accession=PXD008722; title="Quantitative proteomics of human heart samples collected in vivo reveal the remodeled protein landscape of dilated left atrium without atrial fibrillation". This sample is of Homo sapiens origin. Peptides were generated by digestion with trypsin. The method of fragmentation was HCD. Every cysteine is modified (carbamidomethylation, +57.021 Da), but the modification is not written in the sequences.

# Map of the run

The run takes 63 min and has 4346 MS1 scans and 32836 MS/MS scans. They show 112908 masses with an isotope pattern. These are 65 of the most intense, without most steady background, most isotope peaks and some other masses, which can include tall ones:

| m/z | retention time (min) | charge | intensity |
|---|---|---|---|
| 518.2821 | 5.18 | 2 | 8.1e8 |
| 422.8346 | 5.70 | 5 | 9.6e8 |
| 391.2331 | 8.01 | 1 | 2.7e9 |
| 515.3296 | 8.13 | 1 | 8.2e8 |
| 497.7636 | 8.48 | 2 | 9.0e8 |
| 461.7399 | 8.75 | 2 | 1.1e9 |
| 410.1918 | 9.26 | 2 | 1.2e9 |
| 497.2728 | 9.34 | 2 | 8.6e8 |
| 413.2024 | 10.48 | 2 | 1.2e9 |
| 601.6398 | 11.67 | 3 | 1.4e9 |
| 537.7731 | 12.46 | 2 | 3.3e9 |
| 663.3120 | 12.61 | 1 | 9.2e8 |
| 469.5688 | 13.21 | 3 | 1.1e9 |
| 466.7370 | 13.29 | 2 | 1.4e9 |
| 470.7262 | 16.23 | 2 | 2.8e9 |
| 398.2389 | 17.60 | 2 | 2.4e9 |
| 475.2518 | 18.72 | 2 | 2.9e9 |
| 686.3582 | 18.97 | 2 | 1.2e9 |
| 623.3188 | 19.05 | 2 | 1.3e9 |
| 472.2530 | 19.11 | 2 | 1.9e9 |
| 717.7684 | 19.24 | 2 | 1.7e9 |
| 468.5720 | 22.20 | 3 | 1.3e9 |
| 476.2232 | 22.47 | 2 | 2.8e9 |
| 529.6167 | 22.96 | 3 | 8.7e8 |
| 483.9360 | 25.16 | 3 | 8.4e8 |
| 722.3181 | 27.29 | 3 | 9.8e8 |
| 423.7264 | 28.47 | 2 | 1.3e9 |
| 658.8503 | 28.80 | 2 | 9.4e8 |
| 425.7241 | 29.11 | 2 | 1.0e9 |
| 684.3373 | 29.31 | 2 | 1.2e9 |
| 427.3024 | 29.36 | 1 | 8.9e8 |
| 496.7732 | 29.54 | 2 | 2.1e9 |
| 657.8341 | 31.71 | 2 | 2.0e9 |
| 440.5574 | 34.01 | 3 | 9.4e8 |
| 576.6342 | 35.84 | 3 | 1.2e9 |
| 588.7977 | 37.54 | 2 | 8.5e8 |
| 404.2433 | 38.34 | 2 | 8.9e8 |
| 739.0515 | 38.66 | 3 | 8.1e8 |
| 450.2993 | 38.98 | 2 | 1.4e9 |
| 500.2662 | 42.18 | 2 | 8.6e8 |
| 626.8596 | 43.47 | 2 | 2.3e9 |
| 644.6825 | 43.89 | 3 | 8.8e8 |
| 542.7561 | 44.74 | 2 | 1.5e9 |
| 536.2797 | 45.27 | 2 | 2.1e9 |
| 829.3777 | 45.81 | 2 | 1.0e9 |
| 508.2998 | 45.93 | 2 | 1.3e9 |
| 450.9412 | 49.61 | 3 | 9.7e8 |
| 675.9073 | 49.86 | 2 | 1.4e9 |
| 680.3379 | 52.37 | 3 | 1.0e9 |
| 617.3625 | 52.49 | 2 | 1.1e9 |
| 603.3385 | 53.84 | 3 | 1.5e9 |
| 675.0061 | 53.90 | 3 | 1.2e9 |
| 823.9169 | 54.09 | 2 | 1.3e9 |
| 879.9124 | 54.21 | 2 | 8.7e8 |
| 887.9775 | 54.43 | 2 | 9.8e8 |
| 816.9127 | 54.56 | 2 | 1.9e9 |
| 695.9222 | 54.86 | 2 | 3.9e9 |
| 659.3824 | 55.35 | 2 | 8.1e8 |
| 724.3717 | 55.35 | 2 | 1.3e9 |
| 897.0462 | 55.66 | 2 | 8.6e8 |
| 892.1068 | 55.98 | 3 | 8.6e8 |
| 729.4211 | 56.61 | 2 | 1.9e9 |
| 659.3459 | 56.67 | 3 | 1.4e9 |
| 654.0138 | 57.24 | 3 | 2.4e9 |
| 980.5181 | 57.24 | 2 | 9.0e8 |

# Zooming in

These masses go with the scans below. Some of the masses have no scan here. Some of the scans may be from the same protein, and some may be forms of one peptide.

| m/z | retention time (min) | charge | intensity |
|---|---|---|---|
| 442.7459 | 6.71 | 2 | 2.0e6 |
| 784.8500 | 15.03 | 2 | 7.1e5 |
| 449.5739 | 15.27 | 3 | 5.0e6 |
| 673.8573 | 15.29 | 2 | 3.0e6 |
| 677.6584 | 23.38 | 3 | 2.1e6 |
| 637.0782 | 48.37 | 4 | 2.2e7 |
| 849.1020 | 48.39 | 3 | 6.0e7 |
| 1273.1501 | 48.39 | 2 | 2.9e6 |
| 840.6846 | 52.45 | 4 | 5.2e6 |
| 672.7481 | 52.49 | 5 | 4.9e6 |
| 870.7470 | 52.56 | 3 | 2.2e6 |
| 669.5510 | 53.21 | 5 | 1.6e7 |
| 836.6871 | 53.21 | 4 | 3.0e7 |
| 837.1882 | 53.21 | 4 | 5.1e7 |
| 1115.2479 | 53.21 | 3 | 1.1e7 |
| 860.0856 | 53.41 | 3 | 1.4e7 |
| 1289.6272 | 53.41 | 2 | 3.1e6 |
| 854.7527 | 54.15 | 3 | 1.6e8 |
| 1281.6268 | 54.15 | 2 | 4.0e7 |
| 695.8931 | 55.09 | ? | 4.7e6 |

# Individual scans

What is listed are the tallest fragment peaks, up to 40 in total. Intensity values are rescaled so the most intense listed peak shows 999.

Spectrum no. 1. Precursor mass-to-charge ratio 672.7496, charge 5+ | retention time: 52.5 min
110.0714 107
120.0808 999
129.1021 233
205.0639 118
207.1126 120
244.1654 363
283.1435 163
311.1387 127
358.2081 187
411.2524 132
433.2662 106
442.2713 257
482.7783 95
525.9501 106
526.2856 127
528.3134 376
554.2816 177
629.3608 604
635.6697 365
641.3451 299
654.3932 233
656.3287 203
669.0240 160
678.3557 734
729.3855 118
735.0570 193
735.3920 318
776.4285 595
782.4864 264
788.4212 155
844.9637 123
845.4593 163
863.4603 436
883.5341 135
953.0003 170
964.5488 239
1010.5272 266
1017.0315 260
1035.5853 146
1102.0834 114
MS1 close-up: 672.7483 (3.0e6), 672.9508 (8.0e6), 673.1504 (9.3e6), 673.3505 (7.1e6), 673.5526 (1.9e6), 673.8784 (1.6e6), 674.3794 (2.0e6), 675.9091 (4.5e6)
Fragment annotation: 244.17 -> y2, 358.21 -> y3, 528.31 -> y5, 629.36 -> y6, 776.43 -> y7, 863.46 -> y8, 1010.53 -> y9, 654.39 -> b6, 782.49 -> b7, 883.53 -> b8, 442.27 -> b8²⁺, 788.42 -> b14²⁺, 525.95 -> b14³⁺, 844.96 -> b15²⁺, 953.00 -> b17²⁺, 635.67 -> b17³⁺, 1017.03 -> b18²⁺, 678.36 -> b18³⁺, 1102.08 -> b20²⁺, 735.06 -> b20³⁺, 129.10 -> y1-H2O, 433.27 -> b8-H2O²⁺, 205.06 -> int. GM(+15.99), 110.07 -> imm(H), 120.08 -> imm(F), 526.29 -> b14³⁺ 13C, 735.39 -> b20³⁺ 13C, 845.46 -> b15²⁺ 13C
Hits:
#1 ARLEALKTPGTWNHITDQIGM(+15.99)FSFTGLNPK (very strong)
Source protein: Aspartate aminotransferase, cytoplasmic (GOT1, P17174)

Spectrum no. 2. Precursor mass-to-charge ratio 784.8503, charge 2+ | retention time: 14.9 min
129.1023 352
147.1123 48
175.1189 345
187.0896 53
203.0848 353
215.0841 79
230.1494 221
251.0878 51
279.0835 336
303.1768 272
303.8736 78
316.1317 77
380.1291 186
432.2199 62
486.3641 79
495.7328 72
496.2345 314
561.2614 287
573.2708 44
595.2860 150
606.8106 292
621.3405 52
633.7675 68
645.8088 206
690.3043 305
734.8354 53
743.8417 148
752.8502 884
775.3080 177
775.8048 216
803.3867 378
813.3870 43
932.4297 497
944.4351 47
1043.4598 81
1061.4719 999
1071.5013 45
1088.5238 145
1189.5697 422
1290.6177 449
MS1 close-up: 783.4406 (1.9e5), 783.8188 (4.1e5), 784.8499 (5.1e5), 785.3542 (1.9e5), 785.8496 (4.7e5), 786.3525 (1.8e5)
Fragment annotation: 175.12 -> y1, 303.18 -> y2, 432.22 -> y3, 561.26 -> y4, 690.30 -> y5, 803.39 -> y6, 932.43 -> y7, 1061.47 -> y8, 1189.57 -> y9, 595.29 -> y9²⁺, 1290.62 -> y10, 645.81 -> y10²⁺, 279.08 -> b2, 380.13 -> b3, 633.77 -> b10²⁺, 1043.46 -> y8-H2O, 215.08 -> b2-CH4SO, 316.13 -> b3-CH4SO, 573.27 -> b5-CH4SO, 944.44 -> b8-CH4SO, 251.09 -> a2, 752.85 -> p-CH4SO²⁺, 230.15 -> int. TK
Hits:
#1 M(+15.99)MTKEELEEEQR (weak)
#2 MM(+15.99)TKEELEEEQR (weak)
Source protein: Matrix-remodeling-associated protein 7 (MXRA7, P84157)

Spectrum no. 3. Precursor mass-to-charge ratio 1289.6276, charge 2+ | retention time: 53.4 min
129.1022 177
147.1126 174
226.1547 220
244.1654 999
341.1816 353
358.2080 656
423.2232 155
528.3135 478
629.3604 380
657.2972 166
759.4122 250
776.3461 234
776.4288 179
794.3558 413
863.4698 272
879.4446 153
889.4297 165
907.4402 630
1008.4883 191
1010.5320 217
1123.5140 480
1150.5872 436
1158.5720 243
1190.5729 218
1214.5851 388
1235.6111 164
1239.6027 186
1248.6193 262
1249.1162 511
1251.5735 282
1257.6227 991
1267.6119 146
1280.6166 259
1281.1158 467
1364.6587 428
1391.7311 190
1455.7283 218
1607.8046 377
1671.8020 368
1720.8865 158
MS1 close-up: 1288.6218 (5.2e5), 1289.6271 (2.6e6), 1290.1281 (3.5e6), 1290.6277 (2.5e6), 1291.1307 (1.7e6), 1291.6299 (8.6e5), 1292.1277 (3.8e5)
Relative to scan 1, the neutral mass is about 781.47 Da lighter. Recurring here: scan 1's y2, y3, y5, y6, y7 and y9.
Fragment annotation: 147.11 -> y1, 244.17 -> y2, 358.21 -> y3, 528.31 -> y5, 629.36 -> y6, 776.43 -> y7, 1010.53 -> y9, 1214.59 -> y11, 1455.73 -> y13, 1671.80 -> y15, 1190.57 -> y21²⁺, 657.30 -> b6, 794.36 -> b7, 907.44 -> b8, 1008.49 -> b9, 1123.51 -> b10, 1251.57 -> b11, 1364.66 -> b12, 129.10 -> y1-H2O, 226.15 -> y2-H2O, 341.18 -> y3-NH3, 1150.59 -> y11-CH4SO, 1391.73 -> y13-CH4SO, 1607.80 -> y15-CH4SO, 1720.89 -> y16-CH4SO, 1158.57 -> y21-CH4SO²⁺, 776.35 -> b7-H2O, 889.43 -> b8-H2O, 879.44 -> a8, 1257.62 -> p-CH4SO²⁺, 1280.62 -> p-H2O²⁺, 1281.12 -> p-NH3²⁺
Hits:
#1 TPGTWNHITDQIGM(+15.99)FSFTGLNPK (very strong)
Source protein: Aspartate aminotransferase, cytoplasmic (GOT1, P17174)

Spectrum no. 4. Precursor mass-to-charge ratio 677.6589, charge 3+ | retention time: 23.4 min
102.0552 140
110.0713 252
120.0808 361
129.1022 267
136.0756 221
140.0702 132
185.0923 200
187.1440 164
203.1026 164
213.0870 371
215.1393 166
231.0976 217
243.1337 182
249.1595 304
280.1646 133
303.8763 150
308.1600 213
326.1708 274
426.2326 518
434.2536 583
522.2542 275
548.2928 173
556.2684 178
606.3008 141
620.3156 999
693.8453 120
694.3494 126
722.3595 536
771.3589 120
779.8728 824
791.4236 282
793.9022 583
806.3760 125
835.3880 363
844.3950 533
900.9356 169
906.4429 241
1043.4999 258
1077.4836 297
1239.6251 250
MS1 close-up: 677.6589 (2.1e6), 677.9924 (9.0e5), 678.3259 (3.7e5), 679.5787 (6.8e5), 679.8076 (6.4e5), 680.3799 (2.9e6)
Fragment annotation: 434.25 -> y3, 606.30 -> y5, 791.42 -> y7, 906.44 -> y8, 1043.50 -> y9, 522.25 -> y9²⁺, 1239.63 -> y11, 620.32 -> y11²⁺, 693.85 -> y12²⁺, 722.36 -> y13²⁺, 779.87 -> y14²⁺, 844.40 -> y15²⁺, 900.94 -> y16²⁺, 231.10 -> b2, 129.10 -> y1-H2O, 771.36 -> y14-NH3²⁺, 835.39 -> y15-H2O²⁺, 213.09 -> b2-H2O, 326.17 -> b3-H2O, 102.06 -> a1, 203.10 -> a2, 187.14 -> int. TL-CO, 215.14 -> int. TL, 243.13 -> int. LE, 110.07 -> imm(H), 120.08 -> imm(F), 694.35 -> y12²⁺ 13C
Hits:
#1 ETLEDGFPVHDGKGDMRK (very strong)
Source protein: Heme oxygenase 2 (HMOX2, P30519)

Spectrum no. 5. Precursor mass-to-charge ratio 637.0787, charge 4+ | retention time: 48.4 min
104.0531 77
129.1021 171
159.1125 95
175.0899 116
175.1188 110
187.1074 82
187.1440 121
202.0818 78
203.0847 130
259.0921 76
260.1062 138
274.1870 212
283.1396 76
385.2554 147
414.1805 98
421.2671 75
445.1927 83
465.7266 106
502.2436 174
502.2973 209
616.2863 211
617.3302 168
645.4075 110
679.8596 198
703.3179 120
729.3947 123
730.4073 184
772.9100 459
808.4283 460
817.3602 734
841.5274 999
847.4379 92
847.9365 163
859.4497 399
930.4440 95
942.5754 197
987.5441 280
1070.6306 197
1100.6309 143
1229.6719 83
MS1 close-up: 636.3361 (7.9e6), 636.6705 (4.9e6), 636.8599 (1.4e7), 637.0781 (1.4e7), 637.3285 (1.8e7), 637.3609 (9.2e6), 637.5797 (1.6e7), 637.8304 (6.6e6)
Fragment annotation: 175.12 -> y1, 274.19 -> y2, 502.30 -> y4, 617.33 -> y5, 730.41 -> y6, 859.45 -> y7, 987.54 -> y8, 1100.63 -> y9, 1229.67 -> y10, 679.86 -> y11²⁺, 729.39 -> y12²⁺, 772.91 -> y13²⁺, 808.43 -> y14²⁺, 502.24 -> b4, 616.29 -> b5, 703.32 -> b6, 817.36 -> b7, 930.44 -> b8, 465.73 -> b8²⁺, 159.11 -> int. SV-CO, 187.11 -> int. SV, 202.08 -> int. NS, 259.09 -> int. EE, 445.19 -> int. SVEE, 104.05 -> imm(M)
Hits:
#1 DRMVNSNLASVEELKEIDVEVR (very strong)
Source protein: Pyruvate dehydrogenase E1 component subunit alpha, somatic form, mitochondrial (PDHA1, P08559)

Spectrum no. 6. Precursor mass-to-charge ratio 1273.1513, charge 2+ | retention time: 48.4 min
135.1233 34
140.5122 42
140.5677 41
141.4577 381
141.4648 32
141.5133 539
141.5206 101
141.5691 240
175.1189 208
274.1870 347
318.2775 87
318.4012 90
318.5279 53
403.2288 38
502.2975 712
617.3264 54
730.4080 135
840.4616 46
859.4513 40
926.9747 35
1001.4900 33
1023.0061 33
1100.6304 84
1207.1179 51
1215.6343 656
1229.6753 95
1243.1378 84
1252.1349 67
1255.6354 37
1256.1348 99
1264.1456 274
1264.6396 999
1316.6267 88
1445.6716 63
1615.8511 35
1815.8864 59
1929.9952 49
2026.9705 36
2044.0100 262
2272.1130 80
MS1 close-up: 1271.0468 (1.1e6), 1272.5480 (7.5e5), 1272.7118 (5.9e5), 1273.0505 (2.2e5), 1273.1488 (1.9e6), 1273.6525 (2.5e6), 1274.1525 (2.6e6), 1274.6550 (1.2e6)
The same neutral mass as scan 5, at another charge and at about the same time. Shared peaks include that scan's y1, y2, y4, y5, y6, y7, y9 and y10.
Fragment annotation: 175.12 -> y1, 274.19 -> y2, 403.23 -> y3, 502.30 -> y4, 617.33 -> y5, 730.41 -> y6, 859.45 -> y7, 1100.63 -> y9, 1229.68 -> y10, 1615.85 -> y14, 1930.00 -> y17, 1215.63 -> y21²⁺, 1001.49 -> b9, 1316.63 -> b12, 1445.67 -> b13, 1815.89 -> b16, 2044.01 -> b18, 2272.11 -> b20, 1207.12 -> y21-NH3²⁺, 2026.97 -> b18-NH3, 1264.15 -> p-H2O²⁺, 1264.64 -> p-NH3²⁺
Hits:
#1 DRMVNSNLASVEELKEIDVEVR (very strong)
Source protein: Pyruvate dehydrogenase E1 component subunit alpha, somatic form, mitochondrial (PDHA1, P08559)

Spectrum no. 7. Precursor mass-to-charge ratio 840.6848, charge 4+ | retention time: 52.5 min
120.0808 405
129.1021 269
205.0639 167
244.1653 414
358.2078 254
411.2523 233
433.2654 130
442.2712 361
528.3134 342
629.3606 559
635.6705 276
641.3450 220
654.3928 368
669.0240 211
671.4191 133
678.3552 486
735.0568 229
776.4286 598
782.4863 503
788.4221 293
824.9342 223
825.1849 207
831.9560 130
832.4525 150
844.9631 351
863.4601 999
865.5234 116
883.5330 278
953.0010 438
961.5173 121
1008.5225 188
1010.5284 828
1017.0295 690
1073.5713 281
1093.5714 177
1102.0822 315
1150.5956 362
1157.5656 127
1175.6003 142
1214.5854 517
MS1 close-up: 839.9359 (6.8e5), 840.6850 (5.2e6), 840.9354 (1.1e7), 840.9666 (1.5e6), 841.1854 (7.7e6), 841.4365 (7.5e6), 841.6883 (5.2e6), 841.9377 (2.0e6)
Same neutral mass as scan 1, at another charge and at about the same time. Recurring here: scan 1's b20³⁺, y2, y3, y5, y6, y7, y8 and y9.
Fragment annotation: 244.17 -> y2, 358.21 -> y3, 528.31 -> y5, 629.36 -> y6, 776.43 -> y7, 863.46 -> y8, 1010.53 -> y9, 1157.57 -> y10, 1214.59 -> y11, 654.39 -> b6, 782.49 -> b7, 883.53 -> b8, 442.27 -> b8²⁺, 788.42 -> b14²⁺, 844.96 -> b15²⁺, 953.00 -> b17²⁺, 635.67 -> b17³⁺, 1017.03 -> b18²⁺, 678.36 -> b18³⁺, 1073.57 -> b19²⁺, 1102.08 -> b20²⁺, 735.06 -> b20³⁺, 1175.60 -> b21²⁺, 129.10 -> y1-H2O, 865.52 -> b8-H2O, 433.27 -> b8-H2O²⁺, 1008.52 -> b18-NH3²⁺, 1093.57 -> b20-NH3²⁺, 205.06 -> int. GM(+15.99), 120.08 -> imm(F)
Hits:
#1 ARLEALKTPGTWNHITDQIGM(+15.99)FSFTGLNPK (very strong)
Source protein: Aspartate aminotransferase, cytoplasmic (GOT1, P17174)

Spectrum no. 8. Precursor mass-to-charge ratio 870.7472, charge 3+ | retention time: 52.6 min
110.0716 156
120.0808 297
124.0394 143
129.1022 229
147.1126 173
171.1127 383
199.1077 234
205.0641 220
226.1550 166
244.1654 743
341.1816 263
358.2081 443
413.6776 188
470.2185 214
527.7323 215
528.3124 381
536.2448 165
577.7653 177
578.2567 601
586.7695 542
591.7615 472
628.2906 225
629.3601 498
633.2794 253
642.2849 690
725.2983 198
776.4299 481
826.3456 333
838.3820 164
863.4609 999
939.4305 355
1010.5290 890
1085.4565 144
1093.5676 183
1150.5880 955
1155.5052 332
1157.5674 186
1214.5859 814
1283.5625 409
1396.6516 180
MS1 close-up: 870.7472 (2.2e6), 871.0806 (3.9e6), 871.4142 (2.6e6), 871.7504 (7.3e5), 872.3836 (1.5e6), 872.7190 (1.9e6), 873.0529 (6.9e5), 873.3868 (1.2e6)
Against scan 3, the neutral mass is about 31.98 Da heavier. Shared peaks include scan 3's y1, y2, y3, y5, y6, y7, y9 and y11. Moved by the same mass: that scan's b7 to 826.35, b8 to 939.43, b10 to 1155.51, b11 to 1283.56, b12 to 1396.65.
Fragment annotation: 147.11 -> y1, 244.17 -> y2, 358.21 -> y3, 528.31 -> y5, 629.36 -> y6, 776.43 -> y7, 863.46 -> y8, 1010.53 -> y9, 1157.57 -> y10, 1214.59 -> y11, 199.11 -> b2, 826.35 -> b7, 413.68 -> b7²⁺, 939.43 -> b8, 470.22 -> b8²⁺, 1155.51 -> b10, 578.26 -> b10²⁺, 1283.56 -> b11, 642.28 -> b11²⁺, 1396.65 -> b12, 129.10 -> y1-H2O, 226.16 -> y2-H2O, 341.18 -> y3-NH3, 1093.57 -> y10-CH4SO, 1150.59 -> y11-CH4SO, 633.28 -> b11-H2O²⁺, 171.11 -> a2, 205.06 -> int. GM(+15.99), 725.30 -> int. PGTW(+31.99)NH, 110.07 -> imm(H), 120.08 -> imm(F)
Hits:
#1 TPGTW(+31.99)NHITDQIGM(+15.99)FSFTGLNPK (strong)
Source protein: Aspartate aminotransferase, cytoplasmic (GOT1, P17174)

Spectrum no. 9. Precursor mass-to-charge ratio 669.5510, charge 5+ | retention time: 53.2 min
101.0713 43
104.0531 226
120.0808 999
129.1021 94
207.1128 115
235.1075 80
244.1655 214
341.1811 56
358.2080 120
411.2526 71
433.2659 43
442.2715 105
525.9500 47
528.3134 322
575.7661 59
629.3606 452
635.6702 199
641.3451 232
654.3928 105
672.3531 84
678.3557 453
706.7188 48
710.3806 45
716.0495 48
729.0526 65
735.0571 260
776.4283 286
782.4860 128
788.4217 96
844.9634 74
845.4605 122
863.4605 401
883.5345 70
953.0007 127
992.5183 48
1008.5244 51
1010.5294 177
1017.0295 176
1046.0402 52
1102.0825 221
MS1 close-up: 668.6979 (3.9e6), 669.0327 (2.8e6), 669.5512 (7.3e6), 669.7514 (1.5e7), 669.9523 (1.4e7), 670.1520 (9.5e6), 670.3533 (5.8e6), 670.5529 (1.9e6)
Relative to scan 7, this peptide measures about 15.99 Da lighter. The peaks in common include scan 7's b20³⁺, y2, y3, y5, y6, y7, y8 and y9.
Fragment annotation: 244.17 -> y2, 358.21 -> y3, 528.31 -> y5, 629.36 -> y6, 776.43 -> y7, 863.46 -> y8, 1010.53 -> y9, 654.39 -> b6, 782.49 -> b7, 883.53 -> b8, 442.27 -> b8²⁺, 788.42 -> b14²⁺, 525.95 -> b14³⁺, 844.96 -> b15²⁺, 953.00 -> b17²⁺, 635.67 -> b17³⁺, 1017.03 -> b18²⁺, 678.36 -> b18³⁺, 716.05 -> b19³⁺, 1102.08 -> b20²⁺, 735.06 -> b20³⁺, 129.10 -> y1-H2O, 341.18 -> y3-NH3, 992.52 -> y9-H2O, 433.27 -> b8-H2O²⁺, 1008.52 -> b18-NH3²⁺, 207.11 -> int. FS-CO, 235.11 -> int. FS, 101.07 -> imm(Q), 104.05 -> imm(M), 120.08 -> imm(F), 845.46 -> b15²⁺ 13C
Hits:
#1 ARLEALKTPGTWNHITDQIGMFSFTGLNPK (very strong)
Source protein: Aspartate aminotransferase, cytoplasmic (GOT1, P17174)

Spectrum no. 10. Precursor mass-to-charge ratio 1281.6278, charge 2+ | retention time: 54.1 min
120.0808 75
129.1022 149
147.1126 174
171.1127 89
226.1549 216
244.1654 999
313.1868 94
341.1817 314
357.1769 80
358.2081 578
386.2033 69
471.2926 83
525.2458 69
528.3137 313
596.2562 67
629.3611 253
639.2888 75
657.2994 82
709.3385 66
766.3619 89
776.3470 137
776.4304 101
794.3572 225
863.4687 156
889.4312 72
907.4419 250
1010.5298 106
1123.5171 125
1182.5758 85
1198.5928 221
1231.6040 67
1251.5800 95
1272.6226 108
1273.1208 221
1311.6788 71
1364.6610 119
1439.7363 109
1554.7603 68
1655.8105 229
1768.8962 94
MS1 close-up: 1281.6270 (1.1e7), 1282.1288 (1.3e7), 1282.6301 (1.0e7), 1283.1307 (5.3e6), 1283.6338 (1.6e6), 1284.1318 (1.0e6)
Relative to scan 3, this peptide measures about 16.00 Da lighter. Shared peaks include that scan's b12, y1, y2, y3, y5, y6, y7 and y9. Shifted by that mass, divided by the ion's charge: that scan's y11 to 1198.59, y13 to 1439.74, y15 to 1655.81, y21²⁺ to 1182.58.
Fragment annotation: 147.11 -> y1, 244.17 -> y2, 358.21 -> y3, 471.29 -> y4, 528.31 -> y5, 629.36 -> y6, 776.43 -> y7, 863.47 -> y8, 1010.53 -> y9, 1198.59 -> y11, 1311.68 -> y12, 1439.74 -> y13, 1554.76 -> y14, 1655.81 -> y15, 1768.90 -> y16, 1182.58 -> y21²⁺, 357.18 -> b4, 657.30 -> b6, 794.36 -> b7, 907.44 -> b8, 1123.52 -> b10, 1251.58 -> b11, 1364.66 -> b12, 129.10 -> y1-H2O, 226.15 -> y2-H2O, 341.18 -> y3-NH3, 525.25 -> b5-H2O, 639.29 -> b6-H2O, 776.35 -> b7-H2O, 889.43 -> b8-H2O, 171.11 -> a2, 766.36 -> a7, 1272.62 -> p-H2O²⁺, 1273.12 -> p-NH3²⁺, 386.20 -> int. TGLN, 120.08 -> imm(F)
Hits:
#1 TPGTWNHITDQIGMFSFTGLNPK (very strong)
Source protein: Aspartate aminotransferase, cytoplasmic (GOT1, P17174)

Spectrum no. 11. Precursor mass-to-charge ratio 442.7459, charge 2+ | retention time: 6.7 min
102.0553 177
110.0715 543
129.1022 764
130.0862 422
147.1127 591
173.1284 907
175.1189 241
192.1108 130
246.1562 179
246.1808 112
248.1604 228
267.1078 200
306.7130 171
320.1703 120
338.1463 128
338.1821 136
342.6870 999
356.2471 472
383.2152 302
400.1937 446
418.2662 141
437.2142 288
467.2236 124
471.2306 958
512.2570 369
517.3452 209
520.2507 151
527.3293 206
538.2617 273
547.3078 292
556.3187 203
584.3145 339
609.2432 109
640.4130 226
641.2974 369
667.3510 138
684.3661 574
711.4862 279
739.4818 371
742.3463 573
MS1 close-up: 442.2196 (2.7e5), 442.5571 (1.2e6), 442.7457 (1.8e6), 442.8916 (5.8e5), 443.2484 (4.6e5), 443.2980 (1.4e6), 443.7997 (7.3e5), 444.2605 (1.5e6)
Fragment annotation: 147.11 -> y1, 248.16 -> y2, 418.27 -> y4, 547.31 -> y5, 684.37 -> y6, 342.69 -> y6²⁺, 338.18 -> b3, 467.22 -> b4, 538.26 -> b5, 129.10 -> y1-H2O, 130.09 -> y1-NH3, 320.17 -> b3-H2O, 520.25 -> b5-H2O, 173.13 -> a2, 267.11 -> int. HE, 338.15 -> int. HEA, 437.21 -> int. HEAV, 102.06 -> imm(E), 110.07 -> imm(H)
Hits:
#1 SIHEAVTK (very strong)
Source protein: Aspartate aminotransferase, cytoplasmic (GOT1, P17174)

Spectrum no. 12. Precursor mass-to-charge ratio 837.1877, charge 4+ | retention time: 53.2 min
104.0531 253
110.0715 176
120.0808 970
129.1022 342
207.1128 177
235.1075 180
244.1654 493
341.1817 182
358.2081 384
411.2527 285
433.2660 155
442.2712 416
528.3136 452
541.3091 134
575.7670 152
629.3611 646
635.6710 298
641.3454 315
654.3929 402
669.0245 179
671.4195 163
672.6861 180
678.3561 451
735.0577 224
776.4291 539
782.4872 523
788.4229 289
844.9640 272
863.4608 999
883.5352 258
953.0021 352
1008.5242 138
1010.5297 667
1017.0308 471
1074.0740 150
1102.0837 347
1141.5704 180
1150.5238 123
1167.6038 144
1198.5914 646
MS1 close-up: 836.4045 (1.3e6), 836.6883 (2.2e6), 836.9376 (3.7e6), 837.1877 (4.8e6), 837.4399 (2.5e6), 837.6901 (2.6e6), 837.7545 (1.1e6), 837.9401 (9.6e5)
Fragment annotation: 244.17 -> y2, 358.21 -> y3, 528.31 -> y5, 629.36 -> y6, 776.43 -> y7, 863.46 -> y8, 1010.53 -> y9, 1141.57 -> y10, 1198.59 -> y11, 541.31 -> b5, 654.39 -> b6, 782.49 -> b7, 883.54 -> b8, 442.27 -> b8²⁺, 788.42 -> b14²⁺, 844.96 -> b15²⁺, 953.00 -> b17²⁺, 635.67 -> b17³⁺, 1017.03 -> b18²⁺, 678.36 -> b18³⁺, 1102.08 -> b20²⁺, 735.06 -> b20³⁺, 1167.60 -> b21²⁺, 129.10 -> y1-H2O, 341.18 -> y3-NH3, 433.27 -> b8-H2O²⁺, 1008.52 -> b18-NH3²⁺, 207.11 -> int. FS-CO, 235.11 -> int. FS, 104.05 -> imm(M), 110.07 -> imm(H), 120.08 -> imm(F)
Hits:
#1 ARLEALKTPGTWNHITDQIGMFSFTGLNPK via the M+2 peak (very strong)
Source protein: Aspartate aminotransferase, cytoplasmic (GOT1, P17174)

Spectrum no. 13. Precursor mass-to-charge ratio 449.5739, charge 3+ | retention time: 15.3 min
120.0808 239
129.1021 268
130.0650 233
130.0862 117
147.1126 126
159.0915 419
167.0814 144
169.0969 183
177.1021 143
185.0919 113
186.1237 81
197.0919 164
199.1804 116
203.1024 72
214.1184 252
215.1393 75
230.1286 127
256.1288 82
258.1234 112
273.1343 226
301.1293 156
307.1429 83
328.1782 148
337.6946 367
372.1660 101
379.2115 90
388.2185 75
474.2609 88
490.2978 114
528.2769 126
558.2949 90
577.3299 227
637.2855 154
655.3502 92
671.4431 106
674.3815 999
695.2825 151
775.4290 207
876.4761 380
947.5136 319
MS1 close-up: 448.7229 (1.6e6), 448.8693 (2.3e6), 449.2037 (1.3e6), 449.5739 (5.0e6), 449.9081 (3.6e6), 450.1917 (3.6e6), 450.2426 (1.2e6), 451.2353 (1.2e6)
Fragment annotation: 147.11 -> y1, 490.30 -> y4, 577.33 -> y5, 674.38 -> y6, 337.69 -> y6²⁺, 775.43 -> y7, 388.22 -> y7²⁺, 876.48 -> y8, 947.51 -> y9, 474.26 -> y9²⁺, 214.12 -> b2, 129.10 -> y1-H2O, 130.09 -> y1-NH3, 379.21 -> y7-H2O²⁺, 558.29 -> y10-H2O²⁺, 197.09 -> b2-NH3, 186.12 -> a2, 167.08 -> int. PS-H2O, 185.09 -> int. PS, 203.10 -> int. TT, 230.13 -> int. WA-CO, 258.12 -> int. WA, 273.13 -> int. NW-CO, 301.13 -> int. NW, 372.17 -> int. NWA, 528.28 -> int. PSSQK, 159.09 -> imm(W)
Hits:
#1 VNWATTPSSQKK (very strong)
Source protein: Cytotoxic granule associated RNA binding protein TIA1 (TIA1, P31483) (or a close relative)

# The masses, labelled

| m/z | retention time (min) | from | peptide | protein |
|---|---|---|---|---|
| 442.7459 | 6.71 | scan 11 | SIHEAVTK | GOT1 |
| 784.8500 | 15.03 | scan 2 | M(+15.99)MTKEELEEEQR (site uncertain) | MXRA7 |
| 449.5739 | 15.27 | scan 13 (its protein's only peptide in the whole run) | VNWATTPSSQKK | TIA1 (or a close relative) (rests on one peptide) |
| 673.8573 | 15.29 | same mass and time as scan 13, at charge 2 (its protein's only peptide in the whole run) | VNWATTPSSQKK | TIA1 (or a close relative) (rests on one peptide) |
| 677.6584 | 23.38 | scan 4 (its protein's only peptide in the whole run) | ETLEDGFPVHDGKGDMRK | HMOX2 (rests on one peptide) |
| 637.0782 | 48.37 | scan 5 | DRMVNSNLASVEELKEIDVEVR | PDHA1 |
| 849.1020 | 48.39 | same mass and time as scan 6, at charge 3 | DRMVNSNLASVEELKEIDVEVR | PDHA1 |
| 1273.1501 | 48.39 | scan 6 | DRMVNSNLASVEELKEIDVEVR | PDHA1 |
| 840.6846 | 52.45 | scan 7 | ARLEALKTPGTWNHITDQIGM(+15.99)FSFTGLNPK | GOT1 |
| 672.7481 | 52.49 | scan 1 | ARLEALKTPGTWNHITDQIGM(+15.99)FSFTGLNPK | GOT1 |
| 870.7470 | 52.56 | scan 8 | TPGTW(+31.99)NHITDQIGM(+15.99)FSFTGLNPK | GOT1 |
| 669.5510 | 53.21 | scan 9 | ARLEALKTPGTWNHITDQIGMFSFTGLNPK | GOT1 |
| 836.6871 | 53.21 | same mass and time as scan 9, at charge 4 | ARLEALKTPGTWNHITDQIGMFSFTGLNPK | GOT1 |
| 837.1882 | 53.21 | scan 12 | ARLEALKTPGTWNHITDQIGMFSFTGLNPK via the M+2 peak | GOT1 |
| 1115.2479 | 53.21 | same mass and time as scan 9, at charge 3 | ARLEALKTPGTWNHITDQIGMFSFTGLNPK | GOT1 |
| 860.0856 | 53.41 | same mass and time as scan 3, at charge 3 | TPGTWNHITDQIGM(+15.99)FSFTGLNPK | GOT1 |
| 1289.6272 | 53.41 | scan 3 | TPGTWNHITDQIGM(+15.99)FSFTGLNPK | GOT1 |
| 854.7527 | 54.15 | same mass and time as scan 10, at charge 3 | TPGTWNHITDQIGMFSFTGLNPK | GOT1 |
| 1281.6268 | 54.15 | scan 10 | TPGTWNHITDQIGMFSFTGLNPK | GOT1 |
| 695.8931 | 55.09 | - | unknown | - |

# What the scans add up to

- Scans 1, 3, 7, 8, 9, 10, 11 and 12: 3 peptides of Aspartate aminotransferase, cytoplasmic (GOT1, P17174). These scans cover residues 340-369 and 404-411 of its 413 residues.